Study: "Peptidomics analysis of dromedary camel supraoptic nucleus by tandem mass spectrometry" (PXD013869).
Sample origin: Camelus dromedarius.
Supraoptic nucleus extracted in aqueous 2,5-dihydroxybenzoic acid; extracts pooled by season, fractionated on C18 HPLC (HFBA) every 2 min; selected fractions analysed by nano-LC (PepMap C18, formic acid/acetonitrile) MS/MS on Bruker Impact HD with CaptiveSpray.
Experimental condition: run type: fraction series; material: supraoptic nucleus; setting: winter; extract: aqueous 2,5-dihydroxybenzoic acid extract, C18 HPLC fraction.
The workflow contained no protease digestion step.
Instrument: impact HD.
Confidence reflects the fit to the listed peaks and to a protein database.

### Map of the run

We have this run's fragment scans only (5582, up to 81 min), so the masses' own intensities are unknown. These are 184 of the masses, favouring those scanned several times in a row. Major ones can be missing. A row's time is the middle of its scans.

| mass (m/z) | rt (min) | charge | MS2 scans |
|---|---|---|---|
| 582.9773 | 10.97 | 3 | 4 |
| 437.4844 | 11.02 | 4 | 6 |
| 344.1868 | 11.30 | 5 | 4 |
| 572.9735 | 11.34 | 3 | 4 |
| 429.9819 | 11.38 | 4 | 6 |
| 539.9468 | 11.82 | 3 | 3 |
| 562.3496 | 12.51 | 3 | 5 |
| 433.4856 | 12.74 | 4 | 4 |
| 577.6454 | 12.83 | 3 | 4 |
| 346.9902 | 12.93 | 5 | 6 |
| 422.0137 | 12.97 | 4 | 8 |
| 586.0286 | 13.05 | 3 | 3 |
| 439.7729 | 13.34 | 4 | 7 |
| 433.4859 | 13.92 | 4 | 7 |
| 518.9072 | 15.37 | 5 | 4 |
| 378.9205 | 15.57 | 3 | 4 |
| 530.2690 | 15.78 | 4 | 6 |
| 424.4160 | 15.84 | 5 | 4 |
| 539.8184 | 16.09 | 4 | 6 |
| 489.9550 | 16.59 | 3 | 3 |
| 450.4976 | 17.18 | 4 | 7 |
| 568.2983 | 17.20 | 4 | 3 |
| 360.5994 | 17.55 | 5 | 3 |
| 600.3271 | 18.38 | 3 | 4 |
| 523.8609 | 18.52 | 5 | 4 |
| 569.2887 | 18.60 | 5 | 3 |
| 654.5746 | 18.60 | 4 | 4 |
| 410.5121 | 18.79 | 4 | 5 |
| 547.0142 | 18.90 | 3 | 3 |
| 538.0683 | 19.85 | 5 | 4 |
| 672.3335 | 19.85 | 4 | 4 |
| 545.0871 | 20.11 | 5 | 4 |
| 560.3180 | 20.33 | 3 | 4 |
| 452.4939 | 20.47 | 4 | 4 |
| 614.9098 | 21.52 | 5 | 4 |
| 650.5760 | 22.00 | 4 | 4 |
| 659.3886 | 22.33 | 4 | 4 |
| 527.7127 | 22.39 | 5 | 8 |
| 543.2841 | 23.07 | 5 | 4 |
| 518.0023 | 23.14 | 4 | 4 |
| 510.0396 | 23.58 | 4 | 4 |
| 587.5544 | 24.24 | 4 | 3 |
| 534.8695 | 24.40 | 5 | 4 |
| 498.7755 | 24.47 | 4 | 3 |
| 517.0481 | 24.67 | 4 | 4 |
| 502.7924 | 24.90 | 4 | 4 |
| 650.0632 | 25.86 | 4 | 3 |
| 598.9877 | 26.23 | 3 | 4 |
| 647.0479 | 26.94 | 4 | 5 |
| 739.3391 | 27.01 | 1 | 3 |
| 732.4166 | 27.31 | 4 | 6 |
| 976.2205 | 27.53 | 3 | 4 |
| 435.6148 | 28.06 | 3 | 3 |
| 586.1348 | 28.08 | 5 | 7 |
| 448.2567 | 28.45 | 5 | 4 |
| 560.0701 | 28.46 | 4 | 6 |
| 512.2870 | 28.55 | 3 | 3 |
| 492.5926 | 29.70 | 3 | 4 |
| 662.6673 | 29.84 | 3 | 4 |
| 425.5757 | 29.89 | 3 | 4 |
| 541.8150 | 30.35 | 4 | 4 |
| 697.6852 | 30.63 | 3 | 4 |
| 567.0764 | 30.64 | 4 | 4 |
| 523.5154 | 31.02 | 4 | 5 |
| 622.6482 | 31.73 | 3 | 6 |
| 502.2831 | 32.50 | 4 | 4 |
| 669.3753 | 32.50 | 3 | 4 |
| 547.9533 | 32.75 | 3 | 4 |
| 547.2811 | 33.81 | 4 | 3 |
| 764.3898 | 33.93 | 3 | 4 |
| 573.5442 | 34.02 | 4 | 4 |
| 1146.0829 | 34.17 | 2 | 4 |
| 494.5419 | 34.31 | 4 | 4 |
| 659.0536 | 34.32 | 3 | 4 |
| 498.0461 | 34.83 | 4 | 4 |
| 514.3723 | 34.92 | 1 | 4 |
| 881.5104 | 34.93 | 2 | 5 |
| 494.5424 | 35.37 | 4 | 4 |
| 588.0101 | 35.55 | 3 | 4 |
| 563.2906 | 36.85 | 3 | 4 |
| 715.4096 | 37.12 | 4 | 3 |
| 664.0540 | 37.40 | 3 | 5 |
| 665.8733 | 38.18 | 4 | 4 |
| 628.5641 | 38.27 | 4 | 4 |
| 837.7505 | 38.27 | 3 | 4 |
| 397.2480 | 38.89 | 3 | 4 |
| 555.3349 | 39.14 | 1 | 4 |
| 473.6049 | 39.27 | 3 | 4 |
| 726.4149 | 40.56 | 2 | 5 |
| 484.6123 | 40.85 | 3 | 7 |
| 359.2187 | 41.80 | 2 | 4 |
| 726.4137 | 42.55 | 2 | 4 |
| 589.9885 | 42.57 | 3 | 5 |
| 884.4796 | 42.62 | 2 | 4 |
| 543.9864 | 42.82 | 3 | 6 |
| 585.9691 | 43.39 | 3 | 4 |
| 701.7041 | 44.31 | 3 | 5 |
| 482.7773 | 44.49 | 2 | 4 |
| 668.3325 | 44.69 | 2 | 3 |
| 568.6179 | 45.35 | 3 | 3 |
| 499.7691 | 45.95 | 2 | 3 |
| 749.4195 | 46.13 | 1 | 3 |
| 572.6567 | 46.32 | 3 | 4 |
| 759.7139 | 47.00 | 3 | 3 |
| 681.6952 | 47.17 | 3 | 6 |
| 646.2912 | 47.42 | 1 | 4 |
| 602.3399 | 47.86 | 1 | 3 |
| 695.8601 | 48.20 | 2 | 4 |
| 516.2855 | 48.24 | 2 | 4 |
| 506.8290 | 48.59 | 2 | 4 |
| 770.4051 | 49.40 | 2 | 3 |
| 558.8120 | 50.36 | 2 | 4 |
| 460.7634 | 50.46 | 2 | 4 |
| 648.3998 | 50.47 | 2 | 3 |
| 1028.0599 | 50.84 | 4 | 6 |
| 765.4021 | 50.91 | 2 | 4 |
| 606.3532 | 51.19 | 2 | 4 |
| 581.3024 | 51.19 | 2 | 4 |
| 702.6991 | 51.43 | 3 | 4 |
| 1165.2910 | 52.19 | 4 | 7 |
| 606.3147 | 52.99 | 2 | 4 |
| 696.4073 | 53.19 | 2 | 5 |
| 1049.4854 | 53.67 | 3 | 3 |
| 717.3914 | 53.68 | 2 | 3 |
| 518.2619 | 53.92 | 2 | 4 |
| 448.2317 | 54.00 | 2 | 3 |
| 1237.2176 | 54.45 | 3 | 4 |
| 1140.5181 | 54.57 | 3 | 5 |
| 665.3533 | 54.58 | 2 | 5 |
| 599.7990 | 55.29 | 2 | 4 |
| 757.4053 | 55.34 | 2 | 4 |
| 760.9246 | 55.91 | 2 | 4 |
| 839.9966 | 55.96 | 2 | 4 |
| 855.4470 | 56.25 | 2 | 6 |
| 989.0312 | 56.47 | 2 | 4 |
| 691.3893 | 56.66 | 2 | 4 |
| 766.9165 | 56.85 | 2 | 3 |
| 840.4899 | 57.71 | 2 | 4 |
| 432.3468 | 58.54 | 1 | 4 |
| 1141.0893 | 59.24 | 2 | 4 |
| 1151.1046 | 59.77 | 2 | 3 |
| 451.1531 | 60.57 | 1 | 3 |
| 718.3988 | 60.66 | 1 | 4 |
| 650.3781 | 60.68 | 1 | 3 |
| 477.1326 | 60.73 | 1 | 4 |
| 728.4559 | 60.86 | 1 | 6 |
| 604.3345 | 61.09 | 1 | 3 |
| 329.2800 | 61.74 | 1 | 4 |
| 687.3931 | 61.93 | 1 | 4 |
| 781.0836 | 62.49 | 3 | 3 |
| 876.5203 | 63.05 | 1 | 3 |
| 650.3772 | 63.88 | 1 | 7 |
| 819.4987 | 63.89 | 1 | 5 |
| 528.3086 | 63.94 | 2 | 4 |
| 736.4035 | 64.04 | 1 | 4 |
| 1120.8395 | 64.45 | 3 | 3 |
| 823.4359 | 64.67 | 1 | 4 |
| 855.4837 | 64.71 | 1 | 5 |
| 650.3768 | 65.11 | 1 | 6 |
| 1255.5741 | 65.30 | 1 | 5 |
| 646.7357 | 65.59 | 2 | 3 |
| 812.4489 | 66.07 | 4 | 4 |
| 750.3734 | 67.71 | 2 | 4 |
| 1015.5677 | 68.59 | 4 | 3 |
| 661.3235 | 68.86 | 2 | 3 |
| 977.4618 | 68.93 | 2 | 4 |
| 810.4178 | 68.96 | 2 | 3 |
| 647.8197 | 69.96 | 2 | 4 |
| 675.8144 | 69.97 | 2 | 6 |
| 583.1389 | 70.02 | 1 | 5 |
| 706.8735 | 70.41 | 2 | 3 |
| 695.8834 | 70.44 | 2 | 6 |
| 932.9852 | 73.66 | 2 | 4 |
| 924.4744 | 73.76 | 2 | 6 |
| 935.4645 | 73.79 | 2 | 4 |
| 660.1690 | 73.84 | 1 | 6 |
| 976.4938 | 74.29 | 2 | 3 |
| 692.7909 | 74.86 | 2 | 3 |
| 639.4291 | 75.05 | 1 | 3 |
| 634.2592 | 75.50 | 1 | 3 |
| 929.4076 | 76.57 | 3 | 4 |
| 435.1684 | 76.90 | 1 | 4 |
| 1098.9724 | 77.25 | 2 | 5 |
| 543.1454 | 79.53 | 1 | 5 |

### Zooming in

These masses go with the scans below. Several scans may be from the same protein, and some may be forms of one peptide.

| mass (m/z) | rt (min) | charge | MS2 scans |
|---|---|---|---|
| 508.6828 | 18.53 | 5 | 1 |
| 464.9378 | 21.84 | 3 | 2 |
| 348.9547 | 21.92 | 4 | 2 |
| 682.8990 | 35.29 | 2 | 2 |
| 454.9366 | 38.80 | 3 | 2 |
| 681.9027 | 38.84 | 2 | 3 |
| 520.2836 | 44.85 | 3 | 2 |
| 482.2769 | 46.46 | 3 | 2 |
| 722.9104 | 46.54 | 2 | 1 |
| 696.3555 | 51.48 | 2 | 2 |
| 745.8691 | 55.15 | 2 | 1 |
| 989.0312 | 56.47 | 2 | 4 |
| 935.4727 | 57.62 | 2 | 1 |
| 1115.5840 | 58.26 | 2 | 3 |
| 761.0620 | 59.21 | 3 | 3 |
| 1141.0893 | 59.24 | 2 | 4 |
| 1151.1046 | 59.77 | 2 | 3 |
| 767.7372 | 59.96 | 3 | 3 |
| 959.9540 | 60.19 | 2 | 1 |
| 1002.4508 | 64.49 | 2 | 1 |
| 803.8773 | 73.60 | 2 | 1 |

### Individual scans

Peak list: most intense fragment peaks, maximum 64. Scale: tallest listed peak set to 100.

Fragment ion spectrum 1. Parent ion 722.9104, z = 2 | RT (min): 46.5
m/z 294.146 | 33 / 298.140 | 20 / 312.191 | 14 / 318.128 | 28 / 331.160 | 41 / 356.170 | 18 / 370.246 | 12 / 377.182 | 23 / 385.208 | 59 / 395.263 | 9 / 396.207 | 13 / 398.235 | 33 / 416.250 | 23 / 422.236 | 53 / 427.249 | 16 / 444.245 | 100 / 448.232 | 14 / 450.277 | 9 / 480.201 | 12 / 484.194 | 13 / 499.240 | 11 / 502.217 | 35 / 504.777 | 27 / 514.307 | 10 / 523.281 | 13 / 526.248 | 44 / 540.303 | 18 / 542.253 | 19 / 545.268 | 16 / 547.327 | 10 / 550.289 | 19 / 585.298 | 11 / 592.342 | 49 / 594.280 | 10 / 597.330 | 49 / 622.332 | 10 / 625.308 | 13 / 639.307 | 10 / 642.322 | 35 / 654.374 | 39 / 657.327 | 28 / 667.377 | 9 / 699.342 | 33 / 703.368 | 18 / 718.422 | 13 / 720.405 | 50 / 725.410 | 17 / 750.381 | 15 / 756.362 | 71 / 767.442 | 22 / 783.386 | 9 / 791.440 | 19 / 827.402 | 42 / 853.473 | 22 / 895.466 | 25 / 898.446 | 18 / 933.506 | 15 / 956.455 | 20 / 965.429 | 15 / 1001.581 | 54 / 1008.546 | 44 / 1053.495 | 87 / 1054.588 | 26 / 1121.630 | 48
Identified fragments:
* 294.15 = y2
* 422.24 = y3
* 592.34 = y5
* 720.41 = y6
* 791.44 = y7
* 1001.58 = y9
* 331.16 = b3
* 444.25 = b4
* 654.37 = b6
* 725.41 = b7
* 853.47 = b8
* 427.25 = b8++
* 703.37 = y6-NH3
* 523.28 = b5-H2O
* 416.25 = a4
* 395.26 = internal LPLA
Candidate sequences:
1. SKDLPLAQGIKFQ 99%
From: Alpha-aminoadipic semialdehyde dehydrogenase (Cadr_000004570, A0A5N4EDA6)

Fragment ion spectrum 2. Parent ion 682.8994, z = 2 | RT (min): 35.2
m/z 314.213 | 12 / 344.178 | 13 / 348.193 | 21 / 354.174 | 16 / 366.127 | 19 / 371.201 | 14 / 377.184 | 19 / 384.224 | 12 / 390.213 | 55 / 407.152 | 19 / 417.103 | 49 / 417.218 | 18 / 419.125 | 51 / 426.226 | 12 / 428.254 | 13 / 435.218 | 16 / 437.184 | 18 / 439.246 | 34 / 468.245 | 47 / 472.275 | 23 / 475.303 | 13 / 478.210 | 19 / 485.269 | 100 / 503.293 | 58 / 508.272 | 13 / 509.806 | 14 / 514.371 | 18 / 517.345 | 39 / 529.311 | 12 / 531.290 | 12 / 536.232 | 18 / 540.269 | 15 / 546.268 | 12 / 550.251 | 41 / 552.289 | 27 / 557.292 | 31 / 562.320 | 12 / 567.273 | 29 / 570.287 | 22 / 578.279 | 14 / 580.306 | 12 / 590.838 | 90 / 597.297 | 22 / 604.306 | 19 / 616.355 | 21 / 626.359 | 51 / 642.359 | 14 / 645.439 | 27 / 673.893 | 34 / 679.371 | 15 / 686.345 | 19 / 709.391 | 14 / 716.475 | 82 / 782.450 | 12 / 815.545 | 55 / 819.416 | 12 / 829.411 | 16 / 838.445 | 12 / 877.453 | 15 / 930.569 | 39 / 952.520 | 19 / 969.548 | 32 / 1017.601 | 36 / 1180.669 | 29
Identified fragments:
* 517.35 = y4
* 645.44 = y5
* 716.48 = y6
* 815.55 = y7
* 930.57 = y8
* 1017.60 = y9
* 1180.67 = y10
* 590.84 = y10++
* 626.36 = y11++
* 348.19 = b3
* 435.22 = b4
* 550.25 = b5
* 417.22 = b4-H2O
* 673.89 = parent-H2O++
* 366.13 = internal YSD
Candidate sequences:
1. IAYSDVAKRLTK 99%
From: Chloride intracellular channel protein 4 (Cadr_000013427, A0A5N4DD00)

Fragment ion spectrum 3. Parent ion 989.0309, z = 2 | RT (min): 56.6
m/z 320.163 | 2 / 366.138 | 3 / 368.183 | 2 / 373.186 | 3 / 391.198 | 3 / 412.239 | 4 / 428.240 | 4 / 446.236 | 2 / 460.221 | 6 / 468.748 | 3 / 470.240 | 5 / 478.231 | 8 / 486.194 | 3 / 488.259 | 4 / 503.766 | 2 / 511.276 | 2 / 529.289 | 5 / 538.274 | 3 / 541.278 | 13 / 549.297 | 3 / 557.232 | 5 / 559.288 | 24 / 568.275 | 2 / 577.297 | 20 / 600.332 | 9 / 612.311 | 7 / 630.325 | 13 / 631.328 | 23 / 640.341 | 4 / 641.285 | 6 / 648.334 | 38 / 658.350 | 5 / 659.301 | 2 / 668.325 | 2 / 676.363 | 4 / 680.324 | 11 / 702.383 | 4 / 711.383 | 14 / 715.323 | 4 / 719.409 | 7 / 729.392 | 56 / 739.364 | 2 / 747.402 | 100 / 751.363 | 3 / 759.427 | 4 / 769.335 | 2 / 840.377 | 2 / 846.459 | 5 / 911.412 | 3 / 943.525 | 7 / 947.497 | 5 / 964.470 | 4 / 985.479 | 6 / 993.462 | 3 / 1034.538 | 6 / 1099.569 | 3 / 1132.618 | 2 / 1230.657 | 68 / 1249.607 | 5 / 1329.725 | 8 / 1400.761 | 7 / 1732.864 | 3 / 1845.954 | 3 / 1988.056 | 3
Identified fragments:
* 631.33 = y6
* 759.43 = y7
* 846.46 = y8
* 947.50 = y9
* 1034.54 = y10
* 1230.66 = y12
* 1329.73 = y13
* 1400.76 = y14
* 320.16 = b3
* 391.20 = b4
* 478.23 = b5
* 577.30 = b6
* 648.33 = b7
* 747.40 = b8
* 943.53 = b10
* 1732.86 = b18
* 1845.95 = b19
* 373.19 = b4-H2O
* 460.22 = b5-H2O
* 559.29 = b6-H2O
* 630.33 = b7-H2O
* 729.39 = b8-H2O
* 719.41 = a8
* 600.33 = internal PVSTSK
Candidate sequences:
1. FATASVAVPVSTSKPSSDLL 99%
From: Clathrin coat assembly protein AP180 (Cadr_000009975, A0A5N4DX53)

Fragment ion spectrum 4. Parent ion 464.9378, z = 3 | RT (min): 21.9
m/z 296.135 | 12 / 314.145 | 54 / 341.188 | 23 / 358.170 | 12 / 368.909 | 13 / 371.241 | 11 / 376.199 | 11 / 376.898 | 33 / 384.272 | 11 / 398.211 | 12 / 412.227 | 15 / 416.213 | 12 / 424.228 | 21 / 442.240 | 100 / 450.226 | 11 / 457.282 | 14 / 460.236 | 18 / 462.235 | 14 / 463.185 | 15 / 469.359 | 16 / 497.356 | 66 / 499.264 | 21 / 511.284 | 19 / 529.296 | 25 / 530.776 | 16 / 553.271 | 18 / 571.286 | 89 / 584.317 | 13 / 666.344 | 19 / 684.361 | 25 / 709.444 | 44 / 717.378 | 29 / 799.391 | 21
Identified fragments:
* 314.15 = y3
* 442.24 = y4
* 571.29 = y5
* 684.36 = y6
* 799.39 = y7
* 384.27 = b3
* 497.36 = b4
* 709.44 = b6
* 296.14 = y3-H2O
* 424.23 = y4-H2O
* 553.27 = y5-H2O
* 666.34 = y6-H2O
* 469.36 = a4
* 416.21 = internal EKTG
Candidate sequences:
1. VRKLPDLEKTGH 99%
From: Golgi-resident adenosine 3',5'-bisphosphate 3'-phosphatase (Cadr_000027413, A0A5N4CDG0)

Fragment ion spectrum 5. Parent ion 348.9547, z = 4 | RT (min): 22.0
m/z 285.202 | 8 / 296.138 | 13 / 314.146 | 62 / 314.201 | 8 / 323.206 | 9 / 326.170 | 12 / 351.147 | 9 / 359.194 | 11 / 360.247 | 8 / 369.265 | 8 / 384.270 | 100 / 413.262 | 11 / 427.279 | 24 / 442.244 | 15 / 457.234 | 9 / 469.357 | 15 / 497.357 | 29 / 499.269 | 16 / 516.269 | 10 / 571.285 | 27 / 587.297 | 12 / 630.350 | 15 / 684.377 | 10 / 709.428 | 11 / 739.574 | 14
The same neutral mass as scan 4, at another charge and at about the same time. Recurring here: that scan's b3, b4, b6, y3, y4, y5 and y6.
Identified fragments:
* 314.15 = y3
* 442.24 = y4
* 571.29 = y5
* 684.38 = y6
* 384.27 = b3
* 497.36 = b4
* 709.43 = b6
* 296.14 = y3-H2O
* 285.20 = internal RK
* 326.17 = internal LPD
* 359.19 = internal EKT
Candidate sequences:
1. VRKLPDLEKTGH 99%
From: Golgi-resident adenosine 3',5'-bisphosphate 3'-phosphatase (Cadr_000027413, A0A5N4CDG0)

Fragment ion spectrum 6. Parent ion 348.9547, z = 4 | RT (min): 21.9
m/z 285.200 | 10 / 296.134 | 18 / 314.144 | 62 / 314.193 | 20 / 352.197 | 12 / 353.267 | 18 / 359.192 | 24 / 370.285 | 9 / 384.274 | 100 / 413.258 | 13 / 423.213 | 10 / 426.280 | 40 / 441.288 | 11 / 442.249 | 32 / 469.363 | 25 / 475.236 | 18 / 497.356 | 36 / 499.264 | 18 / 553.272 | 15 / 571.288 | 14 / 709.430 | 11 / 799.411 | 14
Same precursor as scan 5 and at about the same time. The peaks in common include that scan's b3, b4, b6, y3, y4 and y5.
Identified fragments:
* 314.14 = y3
* 442.25 = y4
* 571.29 = y5
* 384.27 = b3
* 497.36 = b4
* 709.43 = b6
* 296.13 = y3-H2O
* 553.27 = y5-H2O
* 469.36 = a4
* 359.19 = internal EKT
Candidate sequences:
1. VRKLPDLEKTGH 99%
From: Golgi-resident adenosine 3',5'-bisphosphate 3'-phosphatase (Cadr_000027413, A0A5N4CDG0)

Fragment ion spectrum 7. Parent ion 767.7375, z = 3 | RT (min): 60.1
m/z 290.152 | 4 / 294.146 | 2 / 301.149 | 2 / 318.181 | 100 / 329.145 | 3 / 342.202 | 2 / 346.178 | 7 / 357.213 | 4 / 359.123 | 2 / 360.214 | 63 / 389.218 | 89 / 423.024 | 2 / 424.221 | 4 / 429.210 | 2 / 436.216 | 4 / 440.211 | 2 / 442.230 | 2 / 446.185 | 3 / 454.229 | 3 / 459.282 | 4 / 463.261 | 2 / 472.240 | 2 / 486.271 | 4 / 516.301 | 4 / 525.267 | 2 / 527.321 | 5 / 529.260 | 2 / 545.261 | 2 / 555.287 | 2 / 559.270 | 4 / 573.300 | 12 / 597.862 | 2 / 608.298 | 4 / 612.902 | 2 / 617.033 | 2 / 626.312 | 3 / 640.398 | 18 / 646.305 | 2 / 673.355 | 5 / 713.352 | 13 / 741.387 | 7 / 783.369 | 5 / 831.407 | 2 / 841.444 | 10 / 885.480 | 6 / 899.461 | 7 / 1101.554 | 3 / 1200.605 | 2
Identified fragments:
* 360.21 = y3
* 459.28 = y4
* 516.30 = y5
* 318.18 = b3
* 389.22 = b4
* 486.27 = b5
* 573.30 = b6
* 741.39 = b8
* 1101.55 = b12
* 342.20 = y3-H2O
* 899.46 = y19-H2O++
* 555.29 = b6-H2O
* 357.21 = internal SGVI
* 442.23 = internal PATTA
* 454.23 = internal PSPAT
* 529.26 = internal PATTAS
Candidate sequences:
1. AFVAPSPATTASPAKVDSSGVIDL 90%
From: Clathrin coat assembly protein AP180 (Cadr_000009975, A0A5N4DX53)

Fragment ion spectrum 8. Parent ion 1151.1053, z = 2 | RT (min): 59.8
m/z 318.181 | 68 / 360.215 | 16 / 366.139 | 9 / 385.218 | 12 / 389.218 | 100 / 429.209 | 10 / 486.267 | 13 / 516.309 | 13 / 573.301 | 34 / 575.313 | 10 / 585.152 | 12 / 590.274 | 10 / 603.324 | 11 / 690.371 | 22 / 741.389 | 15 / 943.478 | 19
The same neutral mass as scan 7, at another charge and at about the same time. Recurring here: that scan's b3, b4, b5, b6, b8, y3 and y5.
Identified fragments:
* 360.22 = y3
* 516.31 = y5
* 603.32 = y6
* 690.37 = y7
* 318.18 = b3
* 389.22 = b4
* 486.27 = b5
* 573.30 = b6
* 741.39 = b8
* 943.48 = b10
Candidate sequences:
1. AFVAPSPATTASPAKVDSSGVIDL 90%
From: Clathrin coat assembly protein AP180 (Cadr_000009975, A0A5N4DX53)

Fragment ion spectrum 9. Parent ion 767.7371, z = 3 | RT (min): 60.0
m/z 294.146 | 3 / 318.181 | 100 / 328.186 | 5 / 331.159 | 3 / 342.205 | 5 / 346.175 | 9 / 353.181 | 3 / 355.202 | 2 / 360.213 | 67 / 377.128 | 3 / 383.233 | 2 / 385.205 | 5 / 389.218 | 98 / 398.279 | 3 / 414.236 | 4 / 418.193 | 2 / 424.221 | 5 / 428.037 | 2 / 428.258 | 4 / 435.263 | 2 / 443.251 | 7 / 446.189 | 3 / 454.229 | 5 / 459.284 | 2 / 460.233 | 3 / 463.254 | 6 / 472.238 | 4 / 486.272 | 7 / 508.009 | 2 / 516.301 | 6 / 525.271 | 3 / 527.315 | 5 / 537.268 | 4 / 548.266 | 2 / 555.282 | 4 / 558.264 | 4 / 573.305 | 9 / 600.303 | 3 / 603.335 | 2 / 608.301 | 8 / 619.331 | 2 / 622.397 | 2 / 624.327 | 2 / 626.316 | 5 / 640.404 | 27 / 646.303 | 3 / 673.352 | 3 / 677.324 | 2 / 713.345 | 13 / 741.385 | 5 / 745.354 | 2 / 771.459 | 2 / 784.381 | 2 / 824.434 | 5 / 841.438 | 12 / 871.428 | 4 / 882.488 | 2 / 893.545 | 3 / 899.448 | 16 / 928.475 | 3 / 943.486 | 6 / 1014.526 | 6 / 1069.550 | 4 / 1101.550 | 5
The same precursor as scan 7 and at about the same time. Shared peaks include scan 7's b4, b5, b6, b8, b12, y3, y4 and y5.
Identified fragments:
* 360.21 = y3
* 459.28 = y4
* 516.30 = y5
* 603.34 = y6
* 318.18 = b3
* 389.22 = b4
* 486.27 = b5
* 573.31 = b6
* 741.39 = b8
* 943.49 = b10
* 1014.53 = b11
* 1101.55 = b12
* 342.21 = y3-H2O
* 824.43 = b9-H2O
* 328.19 = internal VID
* 331.16 = internal SSGV
* 353.18 = internal APSP
* 385.21 = internal GVID
* 414.24 = internal AKVD
* 454.23 = internal PSPAT
Candidate sequences:
1. AFVAPSPATTASPAKVDSSGVIDL 99%
From: Clathrin coat assembly protein AP180 (Cadr_000009975, A0A5N4DX53)

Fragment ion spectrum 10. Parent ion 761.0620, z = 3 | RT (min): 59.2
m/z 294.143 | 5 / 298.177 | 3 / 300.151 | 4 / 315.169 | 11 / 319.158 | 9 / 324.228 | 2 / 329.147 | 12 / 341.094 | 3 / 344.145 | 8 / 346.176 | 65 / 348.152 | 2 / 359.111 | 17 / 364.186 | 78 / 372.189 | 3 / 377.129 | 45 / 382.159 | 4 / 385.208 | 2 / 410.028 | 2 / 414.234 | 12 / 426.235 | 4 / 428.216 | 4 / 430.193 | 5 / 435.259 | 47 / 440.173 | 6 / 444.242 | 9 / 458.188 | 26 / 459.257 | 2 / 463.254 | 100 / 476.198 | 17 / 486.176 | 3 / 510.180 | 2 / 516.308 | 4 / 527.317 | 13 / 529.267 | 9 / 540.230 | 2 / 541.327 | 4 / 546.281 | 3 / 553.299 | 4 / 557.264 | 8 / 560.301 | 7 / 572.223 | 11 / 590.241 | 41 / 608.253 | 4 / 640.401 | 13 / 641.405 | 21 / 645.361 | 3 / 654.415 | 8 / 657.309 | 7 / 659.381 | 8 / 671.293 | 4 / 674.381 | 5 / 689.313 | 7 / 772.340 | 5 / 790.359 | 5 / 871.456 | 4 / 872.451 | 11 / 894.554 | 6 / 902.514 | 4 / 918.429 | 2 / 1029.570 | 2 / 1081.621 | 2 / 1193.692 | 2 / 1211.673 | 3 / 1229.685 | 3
Identified fragments:
* 377.13 = y3
* 476.20 = y4
* 590.24 = y5
* 689.31 = y6
* 790.36 = y7
* 918.43 = y8
* 364.19 = b3
* 463.25 = b4
* 560.30 = b5
* 659.38 = b6
* 458.19 = y4-H2O
* 572.22 = y5-H2O
* 671.29 = y6-H2O
* 772.34 = y7-H2O
* 346.18 = b3-H2O
* 435.26 = a4
* 298.18 = internal PVT
* 329.15 = internal NVD
* 344.15 = internal VDE
* 414.23 = internal TVNV
* 428.22 = internal VNVD
* 459.26 = internal YVPV
Candidate sequences:
1. VTYVPVTTFKNLQTVNVDEN 99%
From: Large ribosomal subunit protein eL31 (Cadr_000006005, A0A5N4E2N9)

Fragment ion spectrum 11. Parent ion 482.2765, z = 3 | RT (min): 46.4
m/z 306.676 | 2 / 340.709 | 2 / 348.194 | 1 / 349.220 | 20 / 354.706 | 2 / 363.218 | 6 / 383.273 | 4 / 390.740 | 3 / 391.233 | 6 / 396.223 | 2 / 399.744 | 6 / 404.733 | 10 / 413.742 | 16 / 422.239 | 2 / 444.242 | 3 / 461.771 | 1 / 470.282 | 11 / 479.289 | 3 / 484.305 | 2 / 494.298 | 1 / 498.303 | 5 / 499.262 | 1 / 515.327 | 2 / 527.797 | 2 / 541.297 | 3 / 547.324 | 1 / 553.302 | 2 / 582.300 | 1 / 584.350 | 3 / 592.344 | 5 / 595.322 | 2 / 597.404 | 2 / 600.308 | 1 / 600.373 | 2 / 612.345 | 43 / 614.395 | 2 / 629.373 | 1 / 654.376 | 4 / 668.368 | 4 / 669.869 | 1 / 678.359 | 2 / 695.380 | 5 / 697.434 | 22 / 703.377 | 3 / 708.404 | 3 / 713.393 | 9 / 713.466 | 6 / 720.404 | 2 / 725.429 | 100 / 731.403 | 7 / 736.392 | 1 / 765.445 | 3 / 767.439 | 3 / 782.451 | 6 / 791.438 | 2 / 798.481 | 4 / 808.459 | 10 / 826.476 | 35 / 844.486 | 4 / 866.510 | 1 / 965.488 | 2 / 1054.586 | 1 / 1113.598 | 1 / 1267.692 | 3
The same neutral mass as scan 1, in a different charge state and at about the same time. Shared peaks include scan 1's b4, b6, y3, y5, y6 and y7.
Identified fragments:
* 422.24 = y3
* 592.34 = y5
* 720.40 = y6
* 791.44 = y7
* 396.22 = y7++
* 444.24 = b4
* 541.30 = b5
* 654.38 = b6
* 363.22 = b7++
* 703.38 = y6-NH3
Candidate sequences:
1. SKDLPLAQGIKFQ 99%
From: Alpha-aminoadipic semialdehyde dehydrogenase (Cadr_000004570, A0A5N4EDA6)

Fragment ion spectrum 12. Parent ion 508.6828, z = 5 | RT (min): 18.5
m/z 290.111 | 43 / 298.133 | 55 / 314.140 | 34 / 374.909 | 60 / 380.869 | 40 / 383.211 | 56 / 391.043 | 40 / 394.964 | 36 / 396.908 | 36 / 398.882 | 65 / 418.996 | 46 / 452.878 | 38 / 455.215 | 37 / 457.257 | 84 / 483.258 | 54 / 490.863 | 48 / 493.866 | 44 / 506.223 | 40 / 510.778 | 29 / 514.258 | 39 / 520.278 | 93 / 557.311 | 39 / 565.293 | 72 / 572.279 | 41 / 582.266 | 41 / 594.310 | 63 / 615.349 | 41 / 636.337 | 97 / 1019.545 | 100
Identified fragments: no assignments
Candidate sequences: no reliable match

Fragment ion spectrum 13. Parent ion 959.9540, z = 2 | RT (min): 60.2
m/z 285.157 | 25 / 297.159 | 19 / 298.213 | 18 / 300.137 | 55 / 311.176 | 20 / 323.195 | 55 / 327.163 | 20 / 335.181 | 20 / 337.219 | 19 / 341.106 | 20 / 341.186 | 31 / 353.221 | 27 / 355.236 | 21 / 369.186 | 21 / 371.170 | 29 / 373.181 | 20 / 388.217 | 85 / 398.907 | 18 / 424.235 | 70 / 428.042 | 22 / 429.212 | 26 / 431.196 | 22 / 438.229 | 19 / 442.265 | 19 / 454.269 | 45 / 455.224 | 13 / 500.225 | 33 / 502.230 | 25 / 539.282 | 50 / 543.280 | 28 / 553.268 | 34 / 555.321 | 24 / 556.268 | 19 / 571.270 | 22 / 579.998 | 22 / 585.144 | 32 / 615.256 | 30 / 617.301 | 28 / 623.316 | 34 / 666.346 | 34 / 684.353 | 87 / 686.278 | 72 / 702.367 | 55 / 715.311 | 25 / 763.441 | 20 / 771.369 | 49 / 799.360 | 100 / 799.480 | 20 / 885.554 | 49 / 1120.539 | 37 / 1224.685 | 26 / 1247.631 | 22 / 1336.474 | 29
Identified fragments:
* 369.19 = y4
* 617.30 = y6
* 1120.54 = y11
* 300.14 = b3
* 371.17 = b4
* 686.28 = b7
* 799.36 = b8
* 771.37 = a8
Candidate sequences:
1. PMAAEDALPSGYVTFGHVG 90%
From: Reticulon-1 (Cadr_000006044, A0A5N4E0M7)

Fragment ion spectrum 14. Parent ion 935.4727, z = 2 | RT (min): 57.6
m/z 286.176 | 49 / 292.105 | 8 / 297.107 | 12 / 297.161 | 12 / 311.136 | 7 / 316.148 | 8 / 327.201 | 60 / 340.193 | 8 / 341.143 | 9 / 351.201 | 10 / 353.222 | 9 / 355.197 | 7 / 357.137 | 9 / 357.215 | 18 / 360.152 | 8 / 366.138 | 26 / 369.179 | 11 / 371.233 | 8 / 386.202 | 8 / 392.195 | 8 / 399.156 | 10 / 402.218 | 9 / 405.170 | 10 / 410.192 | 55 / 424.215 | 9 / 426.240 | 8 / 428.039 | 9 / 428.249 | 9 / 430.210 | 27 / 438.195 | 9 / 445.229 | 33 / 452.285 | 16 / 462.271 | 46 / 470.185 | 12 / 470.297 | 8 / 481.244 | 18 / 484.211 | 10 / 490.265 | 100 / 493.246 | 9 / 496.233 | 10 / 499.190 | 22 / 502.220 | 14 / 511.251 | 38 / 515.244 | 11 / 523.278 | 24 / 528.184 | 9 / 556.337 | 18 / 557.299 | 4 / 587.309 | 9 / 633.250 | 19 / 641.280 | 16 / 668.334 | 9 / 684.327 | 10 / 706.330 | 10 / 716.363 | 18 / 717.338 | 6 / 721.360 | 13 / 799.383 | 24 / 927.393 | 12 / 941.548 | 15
Identified fragments:
* 297.11 = y2
* 410.19 = y3
* 523.28 = y4
* 327.20 = b3
* 490.27 = b4
* 587.31 = b5
* 716.36 = b6
* 462.27 = a4
Candidate sequences:
1. LVNYPEPYRSQILDY 98%
From: Galactocerebrosidase (Cadr_000006323, A0A5N4E434)

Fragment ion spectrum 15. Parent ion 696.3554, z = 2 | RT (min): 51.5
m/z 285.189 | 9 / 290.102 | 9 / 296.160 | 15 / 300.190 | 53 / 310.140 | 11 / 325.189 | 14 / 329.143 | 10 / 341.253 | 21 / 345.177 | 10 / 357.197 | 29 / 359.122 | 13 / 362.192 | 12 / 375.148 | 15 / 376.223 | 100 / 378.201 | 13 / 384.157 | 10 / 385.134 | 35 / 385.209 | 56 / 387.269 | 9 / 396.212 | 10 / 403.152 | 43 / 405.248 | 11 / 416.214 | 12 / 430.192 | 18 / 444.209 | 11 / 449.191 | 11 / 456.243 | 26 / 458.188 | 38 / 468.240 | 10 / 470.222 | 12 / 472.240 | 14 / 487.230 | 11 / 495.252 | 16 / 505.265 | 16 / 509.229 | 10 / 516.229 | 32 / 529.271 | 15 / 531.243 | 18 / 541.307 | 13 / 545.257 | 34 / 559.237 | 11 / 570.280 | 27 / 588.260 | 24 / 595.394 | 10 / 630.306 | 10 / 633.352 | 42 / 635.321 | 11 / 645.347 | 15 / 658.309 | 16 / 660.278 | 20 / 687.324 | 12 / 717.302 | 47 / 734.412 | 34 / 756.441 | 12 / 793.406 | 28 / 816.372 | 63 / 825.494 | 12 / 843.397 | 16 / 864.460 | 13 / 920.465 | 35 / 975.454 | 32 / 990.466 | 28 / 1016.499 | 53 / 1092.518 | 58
Identified fragments:
* 376.22 = y3
* 505.27 = y4
* 633.35 = y5
* 734.41 = y6
* 920.47 = y8
* 1092.52 = y10
* 300.19 = b3
* 472.24 = b5
* 529.27 = b6
* 658.31 = b7
* 1016.50 = b10
* 630.31 = a7
* 329.14 = internal VGDG
* 359.12 = internal GDGE
* 385.21 = internal IVGD
* 416.21 = internal GETK
* 456.24 = internal TKEP
Candidate sequences:
1. SIVGDGETKEPFL 99%
From: Stannin (Stannin, A0A5N4CWX4)

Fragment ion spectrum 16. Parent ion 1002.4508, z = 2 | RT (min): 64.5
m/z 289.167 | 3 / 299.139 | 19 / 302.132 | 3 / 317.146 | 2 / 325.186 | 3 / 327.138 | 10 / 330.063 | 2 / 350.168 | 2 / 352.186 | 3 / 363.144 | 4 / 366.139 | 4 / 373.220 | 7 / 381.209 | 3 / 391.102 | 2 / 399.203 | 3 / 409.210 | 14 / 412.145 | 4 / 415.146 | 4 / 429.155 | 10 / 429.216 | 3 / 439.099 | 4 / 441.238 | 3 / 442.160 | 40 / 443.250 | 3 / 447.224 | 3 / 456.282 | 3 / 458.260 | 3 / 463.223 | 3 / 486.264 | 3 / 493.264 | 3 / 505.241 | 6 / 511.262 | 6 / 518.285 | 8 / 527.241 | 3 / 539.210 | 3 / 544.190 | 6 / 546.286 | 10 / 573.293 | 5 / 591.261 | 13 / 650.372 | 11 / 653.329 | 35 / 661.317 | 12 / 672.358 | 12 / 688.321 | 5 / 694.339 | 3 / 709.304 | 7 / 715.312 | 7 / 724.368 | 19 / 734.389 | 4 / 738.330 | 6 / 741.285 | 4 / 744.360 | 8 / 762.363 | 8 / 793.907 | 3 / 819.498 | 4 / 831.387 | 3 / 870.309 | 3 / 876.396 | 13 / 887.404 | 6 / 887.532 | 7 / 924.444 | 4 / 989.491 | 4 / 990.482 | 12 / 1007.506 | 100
Identified fragments:
* 409.21 = y3
* 653.33 = y5
* 724.37 = y6
* 924.44 = y8
* 327.14 = b2
* 442.16 = b3
* 539.21 = b4
* 741.29 = b6
* 870.31 = b7
* 299.14 = a2
* 373.22 = internal PFK
* 415.15 = internal DPSD
Candidate sequences:
1. YYDPSDEPIAEAPFKFD 99%
From: mitogen-activated protein kinase (Cadr_000028326, A0A5N4CA50)

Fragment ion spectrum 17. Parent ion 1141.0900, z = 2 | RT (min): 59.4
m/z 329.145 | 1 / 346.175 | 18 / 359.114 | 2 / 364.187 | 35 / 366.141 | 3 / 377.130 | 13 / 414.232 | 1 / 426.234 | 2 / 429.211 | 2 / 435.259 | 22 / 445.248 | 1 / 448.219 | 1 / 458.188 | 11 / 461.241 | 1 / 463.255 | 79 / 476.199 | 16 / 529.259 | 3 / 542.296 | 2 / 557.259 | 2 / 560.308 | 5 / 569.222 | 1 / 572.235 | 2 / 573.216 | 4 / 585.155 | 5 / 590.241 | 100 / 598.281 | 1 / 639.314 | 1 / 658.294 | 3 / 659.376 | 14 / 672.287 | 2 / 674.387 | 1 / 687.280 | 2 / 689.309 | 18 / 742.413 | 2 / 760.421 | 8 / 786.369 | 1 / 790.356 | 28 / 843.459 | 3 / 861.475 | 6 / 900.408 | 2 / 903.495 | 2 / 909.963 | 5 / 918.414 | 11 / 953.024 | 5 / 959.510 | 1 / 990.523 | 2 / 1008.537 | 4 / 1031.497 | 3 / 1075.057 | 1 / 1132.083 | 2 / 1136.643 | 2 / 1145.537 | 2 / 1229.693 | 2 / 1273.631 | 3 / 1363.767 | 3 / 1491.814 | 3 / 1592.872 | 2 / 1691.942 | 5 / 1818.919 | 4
The same neutral mass as scan 10, in a different charge state and at about the same time. Shared peaks include that scan's b5, b6, y3, y4, y5, y6, y7 and y8.
Identified fragments:
* 377.13 = y3
* 476.20 = y4
* 590.24 = y5
* 689.31 = y6
* 790.36 = y7
* 918.41 = y8
* 1031.50 = y9
* 1145.54 = y10
* 1273.63 = y11
* 1818.92 = y16
* 909.96 = y16++
* 959.51 = y17++
* 364.19 = b3
* 463.26 = b4
* 560.31 = b5
* 659.38 = b6
* 760.42 = b7
* 861.48 = b8
* 1008.54 = b9
* 1136.64 = b10
* 1363.77 = b12
* 1491.81 = b13
* 1592.87 = b14
* 1691.94 = b15
* 903.50 = b16++
* 953.02 = b17++
* 1075.06 = b19++
* 359.11 = y3-H2O
* 458.19 = y4-H2O
* 572.24 = y5-H2O
* 573.22 = y5-NH3
* 672.29 = y6-NH3
* 900.41 = y8-H2O
* 346.18 = b3-H2O
* 445.25 = b4-H2O
* 542.30 = b5-H2O
* 742.41 = b7-H2O
* 843.46 = b8-H2O
* 990.52 = b9-H2O
* 435.26 = a4
* 1132.08 = parent-H2O++
* 329.15 = internal NVD
* 414.23 = internal TVNV
* 461.24 = internal TYVP
* 674.39 = internal PVTTFK
Candidate sequences:
1. VTYVPVTTFKNLQTVNVDEN 99%
From: Large ribosomal subunit protein eL31 (Cadr_000006005, A0A5N4E2N9)

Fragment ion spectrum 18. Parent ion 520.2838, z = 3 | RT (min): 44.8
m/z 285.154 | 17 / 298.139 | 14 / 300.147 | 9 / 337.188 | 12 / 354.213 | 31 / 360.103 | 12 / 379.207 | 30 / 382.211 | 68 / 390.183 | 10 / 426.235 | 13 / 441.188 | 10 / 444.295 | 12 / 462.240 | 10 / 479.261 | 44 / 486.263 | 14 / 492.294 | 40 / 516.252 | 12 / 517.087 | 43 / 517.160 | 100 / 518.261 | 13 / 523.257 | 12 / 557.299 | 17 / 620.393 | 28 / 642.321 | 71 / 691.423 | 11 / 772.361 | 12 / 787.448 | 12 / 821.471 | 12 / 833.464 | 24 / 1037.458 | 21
Identified fragments:
* 379.21 = y3
* 492.29 = y4
* 620.39 = y5
* 691.42 = y6
* 382.21 = b4
* 479.26 = b5
* 642.32 = b6
* 462.24 = b5-NH3
* 354.21 = a4
* 285.15 = internal QGV
* 298.14 = internal PEA
* 426.24 = internal PEAK
Candidate sequences:
1. PQGVPYPEAKIGRF 99%
From: Heat shock protein 105 kDa (Cadr_000012535, A0A5N4D9W0)

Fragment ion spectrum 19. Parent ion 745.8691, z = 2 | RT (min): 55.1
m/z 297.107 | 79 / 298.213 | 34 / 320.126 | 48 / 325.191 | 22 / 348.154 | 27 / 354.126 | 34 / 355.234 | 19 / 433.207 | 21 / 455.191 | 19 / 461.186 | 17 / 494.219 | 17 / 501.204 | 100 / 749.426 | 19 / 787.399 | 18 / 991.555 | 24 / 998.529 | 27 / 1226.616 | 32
Identified fragments:
* 297.11 = y2
* 354.13 = y3
* 501.20 = y4
* 1226.62 = y11
* 494.22 = b5
* 348.15 = b3-H2O
* 433.21 = internal IFGD
Candidate sequences:
1. YTTGAVRQIFGDY 90%
From: Myelin proteolipid protein (Cadr_000002872, A0A5N4C3B4)

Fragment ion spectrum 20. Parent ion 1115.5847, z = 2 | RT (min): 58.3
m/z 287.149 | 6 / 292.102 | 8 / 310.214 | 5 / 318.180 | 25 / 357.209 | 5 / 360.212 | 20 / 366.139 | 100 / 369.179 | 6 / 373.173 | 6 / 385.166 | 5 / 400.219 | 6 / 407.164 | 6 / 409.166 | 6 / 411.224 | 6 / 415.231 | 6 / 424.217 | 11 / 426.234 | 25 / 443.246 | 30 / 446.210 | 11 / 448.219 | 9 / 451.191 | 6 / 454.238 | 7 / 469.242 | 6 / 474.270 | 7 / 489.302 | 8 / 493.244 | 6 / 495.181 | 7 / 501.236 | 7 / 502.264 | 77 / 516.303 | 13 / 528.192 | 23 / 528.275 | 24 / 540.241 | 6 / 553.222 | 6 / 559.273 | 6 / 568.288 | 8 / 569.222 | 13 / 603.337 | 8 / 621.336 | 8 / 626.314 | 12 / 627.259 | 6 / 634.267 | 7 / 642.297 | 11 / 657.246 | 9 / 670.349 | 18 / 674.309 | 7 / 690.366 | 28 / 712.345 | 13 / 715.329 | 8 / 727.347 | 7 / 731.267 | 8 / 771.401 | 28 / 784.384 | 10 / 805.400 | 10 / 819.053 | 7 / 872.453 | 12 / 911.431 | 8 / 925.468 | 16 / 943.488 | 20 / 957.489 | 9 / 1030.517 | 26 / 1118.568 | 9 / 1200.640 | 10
Against scan 9, the neutral mass is about 71.03 Da lighter. Recurring here: scan 9's y3, y5 and y6. Shifted by that mass: scan 9's b4 to 318.18 (b3 here), b5 to 415.23 (b4 here), b6 to 502.26 (b5 here), b8 to 670.35 (b7 here), b10 to 872.45 (b9 here).
Identified fragments:
* 360.21 = y3
* 516.30 = y5
* 603.34 = y6
* 690.37 = y7
* 805.40 = y8
* 1200.64 = y12
* 318.18 = b3
* 415.23 = b4
* 502.26 = b5
* 670.35 = b7
* 771.40 = b8
* 872.45 = b9
* 943.49 = b10
* 1030.52 = b11
* 925.47 = b10-H2O
* 474.27 = a5
Candidate sequences:
1. FVAPSPATTASPAKVDSSGVIDL 99%
From: Clathrin coat assembly protein AP180 (Cadr_000009975, A0A5N4DX53)

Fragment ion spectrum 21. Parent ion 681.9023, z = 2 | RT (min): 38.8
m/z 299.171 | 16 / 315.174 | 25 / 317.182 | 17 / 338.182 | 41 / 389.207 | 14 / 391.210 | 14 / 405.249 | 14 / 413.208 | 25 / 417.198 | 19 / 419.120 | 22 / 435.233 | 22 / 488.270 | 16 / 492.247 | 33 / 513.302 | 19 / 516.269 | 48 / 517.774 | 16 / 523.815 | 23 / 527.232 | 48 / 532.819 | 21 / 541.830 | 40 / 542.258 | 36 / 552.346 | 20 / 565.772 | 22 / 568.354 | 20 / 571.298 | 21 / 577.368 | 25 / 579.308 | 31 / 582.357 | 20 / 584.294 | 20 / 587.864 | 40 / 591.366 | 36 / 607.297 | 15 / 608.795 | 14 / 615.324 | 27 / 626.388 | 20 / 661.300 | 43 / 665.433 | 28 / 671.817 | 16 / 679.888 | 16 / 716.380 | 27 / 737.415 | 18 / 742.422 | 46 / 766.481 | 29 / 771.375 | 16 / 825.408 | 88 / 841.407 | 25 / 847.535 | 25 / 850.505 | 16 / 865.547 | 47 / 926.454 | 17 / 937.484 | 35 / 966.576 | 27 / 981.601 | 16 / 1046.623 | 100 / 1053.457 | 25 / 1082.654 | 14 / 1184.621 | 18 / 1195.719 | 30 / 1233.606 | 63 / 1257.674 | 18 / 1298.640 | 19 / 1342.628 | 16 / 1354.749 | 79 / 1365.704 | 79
Identified fragments:
* 737.42 = y6
* 850.51 = y7
* 1046.62 = y9
* 523.82 = y9++
* 587.86 = y10++
* 317.18 = b3
* 513.30 = b5
* 626.39 = b6
* 981.60 = b9
* 1082.65 = b10
* 541.83 = b10++
* 591.37 = b11++
* 299.17 = b3-H2O
* 532.82 = b10-H2O++
* 582.36 = b11-H2O++
* 552.35 = internal PVLNK
* 665.43 = internal PVLNKL
Candidate sequences:
1. STKPVLNKLTVY 99%
From: ceramidase (Cadr_000026560, A0A5N4CFI8)

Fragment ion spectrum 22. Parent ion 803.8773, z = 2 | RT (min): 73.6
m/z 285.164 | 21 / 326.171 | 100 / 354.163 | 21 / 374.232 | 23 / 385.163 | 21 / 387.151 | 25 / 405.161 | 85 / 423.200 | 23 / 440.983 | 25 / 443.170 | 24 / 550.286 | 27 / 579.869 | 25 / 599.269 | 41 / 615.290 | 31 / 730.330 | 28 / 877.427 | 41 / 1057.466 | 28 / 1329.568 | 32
Identified fragments:
* 550.29 = y5
* 877.43 = y8
* 405.16 = b4
* 730.33 = b7
* 1057.47 = b10
* 387.15 = b4-H2O
* 326.17 = internal PLD
* 599.27 = internal PTEVGD
Candidate sequences:
1. TSSEPLDPTEVGDLF 90%
From: Secernin-1 (Secernin-1, A0A5N4DZL0)

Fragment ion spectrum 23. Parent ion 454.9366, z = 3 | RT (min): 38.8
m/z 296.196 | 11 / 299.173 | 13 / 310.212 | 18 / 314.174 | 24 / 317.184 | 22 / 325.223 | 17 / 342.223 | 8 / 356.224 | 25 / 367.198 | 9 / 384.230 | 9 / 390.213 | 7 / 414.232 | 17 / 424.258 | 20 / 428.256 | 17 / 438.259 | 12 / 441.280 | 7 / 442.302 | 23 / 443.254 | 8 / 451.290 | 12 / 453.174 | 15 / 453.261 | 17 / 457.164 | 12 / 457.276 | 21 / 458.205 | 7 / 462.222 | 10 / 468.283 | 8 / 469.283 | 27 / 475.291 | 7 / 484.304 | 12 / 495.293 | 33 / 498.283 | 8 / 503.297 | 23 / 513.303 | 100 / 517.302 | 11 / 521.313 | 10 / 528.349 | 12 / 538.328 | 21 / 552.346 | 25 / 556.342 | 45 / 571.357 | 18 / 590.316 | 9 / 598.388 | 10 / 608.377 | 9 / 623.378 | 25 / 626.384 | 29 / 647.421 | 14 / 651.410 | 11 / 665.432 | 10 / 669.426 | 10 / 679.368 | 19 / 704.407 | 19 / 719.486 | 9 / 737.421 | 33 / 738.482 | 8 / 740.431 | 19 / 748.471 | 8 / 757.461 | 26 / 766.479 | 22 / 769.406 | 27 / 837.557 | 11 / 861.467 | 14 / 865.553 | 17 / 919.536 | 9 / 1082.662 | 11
Same neutral mass as scan 21, at another charge and at about the same time. The peaks in common include scan 21's b3, b5, b6, b10 and y6.
Identified fragments:
* 623.38 = y5
* 737.42 = y6
* 475.29 = y8++
* 317.18 = b3
* 414.23 = b4
* 513.30 = b5
* 626.38 = b6
* 740.43 = b7
* 1082.66 = b10
* 299.17 = b3-H2O
* 495.29 = b5-H2O
* 608.38 = b6-H2O
* 310.21 = internal PVL
* 325.22 = internal KPV
* 424.26 = internal PVLN
* 442.30 = internal KLTV
* 457.28 = internal NKLT
* 665.43 = internal PVLNKL
Candidate sequences:
1. STKPVLNKLTVY 99%
From: ceramidase (Cadr_000026560, A0A5N4CFI8)

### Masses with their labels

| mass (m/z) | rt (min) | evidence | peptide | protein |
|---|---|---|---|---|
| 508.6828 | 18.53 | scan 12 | no label | - |
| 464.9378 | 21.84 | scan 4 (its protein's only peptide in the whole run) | VRKLPDLEKTGH | Golgi-resident adenosine 3',5'-bisphosphate 3'-phosphatase (A0A5N4CDG0) (rests on one peptide) |
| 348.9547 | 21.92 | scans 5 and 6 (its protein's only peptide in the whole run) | VRKLPDLEKTGH | Golgi-resident adenosine 3',5'-bisphosphate 3'-phosphatase (A0A5N4CDG0) (rests on one peptide) |
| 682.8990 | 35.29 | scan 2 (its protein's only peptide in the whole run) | IAYSDVAKRLTK | Chloride intracellular channel protein 4 (A0A5N4DD00) (rests on one peptide) |
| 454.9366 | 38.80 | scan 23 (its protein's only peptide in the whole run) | STKPVLNKLTVY | ceramidase (A0A5N4CFI8) (rests on one peptide) |
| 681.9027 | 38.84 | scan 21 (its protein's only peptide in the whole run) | STKPVLNKLTVY | ceramidase (A0A5N4CFI8) (rests on one peptide) |
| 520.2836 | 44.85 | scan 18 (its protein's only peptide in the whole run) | PQGVPYPEAKIGRF | Heat shock protein 105 kDa (A0A5N4D9W0) (rests on one peptide) |
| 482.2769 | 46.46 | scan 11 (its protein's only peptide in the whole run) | SKDLPLAQGIKFQ | Alpha-aminoadipic semialdehyde dehydrogenase (A0A5N4EDA6) (rests on one peptide) |
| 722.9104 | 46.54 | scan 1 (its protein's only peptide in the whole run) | SKDLPLAQGIKFQ | Alpha-aminoadipic semialdehyde dehydrogenase (A0A5N4EDA6) (rests on one peptide) |
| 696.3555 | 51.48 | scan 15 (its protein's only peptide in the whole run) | SIVGDGETKEPFL | Stannin (rests on one peptide) |
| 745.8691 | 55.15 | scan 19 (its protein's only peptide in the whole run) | YTTGAVRQIFGDY | Myelin proteolipid protein (A0A5N4C3B4) (rests on one peptide) |
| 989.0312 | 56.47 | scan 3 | FATASVAVPVSTSKPSSDLL | Clathrin coat assembly protein AP180 (A0A5N4DX53) |
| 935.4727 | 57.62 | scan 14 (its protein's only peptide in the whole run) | LVNYPEPYRSQILDY | Galactocerebrosidase (A0A5N4E434) (rests on one peptide) |
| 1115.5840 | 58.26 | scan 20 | FVAPSPATTASPAKVDSSGVIDL | Clathrin coat assembly protein AP180 (A0A5N4DX53) |
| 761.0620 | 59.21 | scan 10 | VTYVPVTTFKNLQTVNVDEN | Large ribosomal subunit protein eL31 (A0A5N4E2N9) |
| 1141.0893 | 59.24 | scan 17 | VTYVPVTTFKNLQTVNVDEN | Large ribosomal subunit protein eL31 (A0A5N4E2N9) |
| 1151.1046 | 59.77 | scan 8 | AFVAPSPATTASPAKVDSSGVIDL | Clathrin coat assembly protein AP180 (A0A5N4DX53) |
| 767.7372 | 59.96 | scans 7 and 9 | AFVAPSPATTASPAKVDSSGVIDL | Clathrin coat assembly protein AP180 (A0A5N4DX53) |
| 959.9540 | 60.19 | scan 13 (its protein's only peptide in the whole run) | PMAAEDALPSGYVTFGHVG | Reticulon-1 (A0A5N4E0M7) (rests on one peptide) |
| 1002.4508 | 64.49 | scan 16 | YYDPSDEPIAEAPFKFD | mitogen-activated protein kinase (A0A5N4CA50) |
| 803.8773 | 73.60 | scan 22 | TSSEPLDPTEVGDLF | Secernin-1 |

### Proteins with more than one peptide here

- Scans 3, 7, 8, 9 and 20: 3 peptides of Clathrin coat assembly protein AP180 (Cadr_000009975, A0A5N4DX53). These scans cover residues 243-262 and 381-404 of its 537 residues.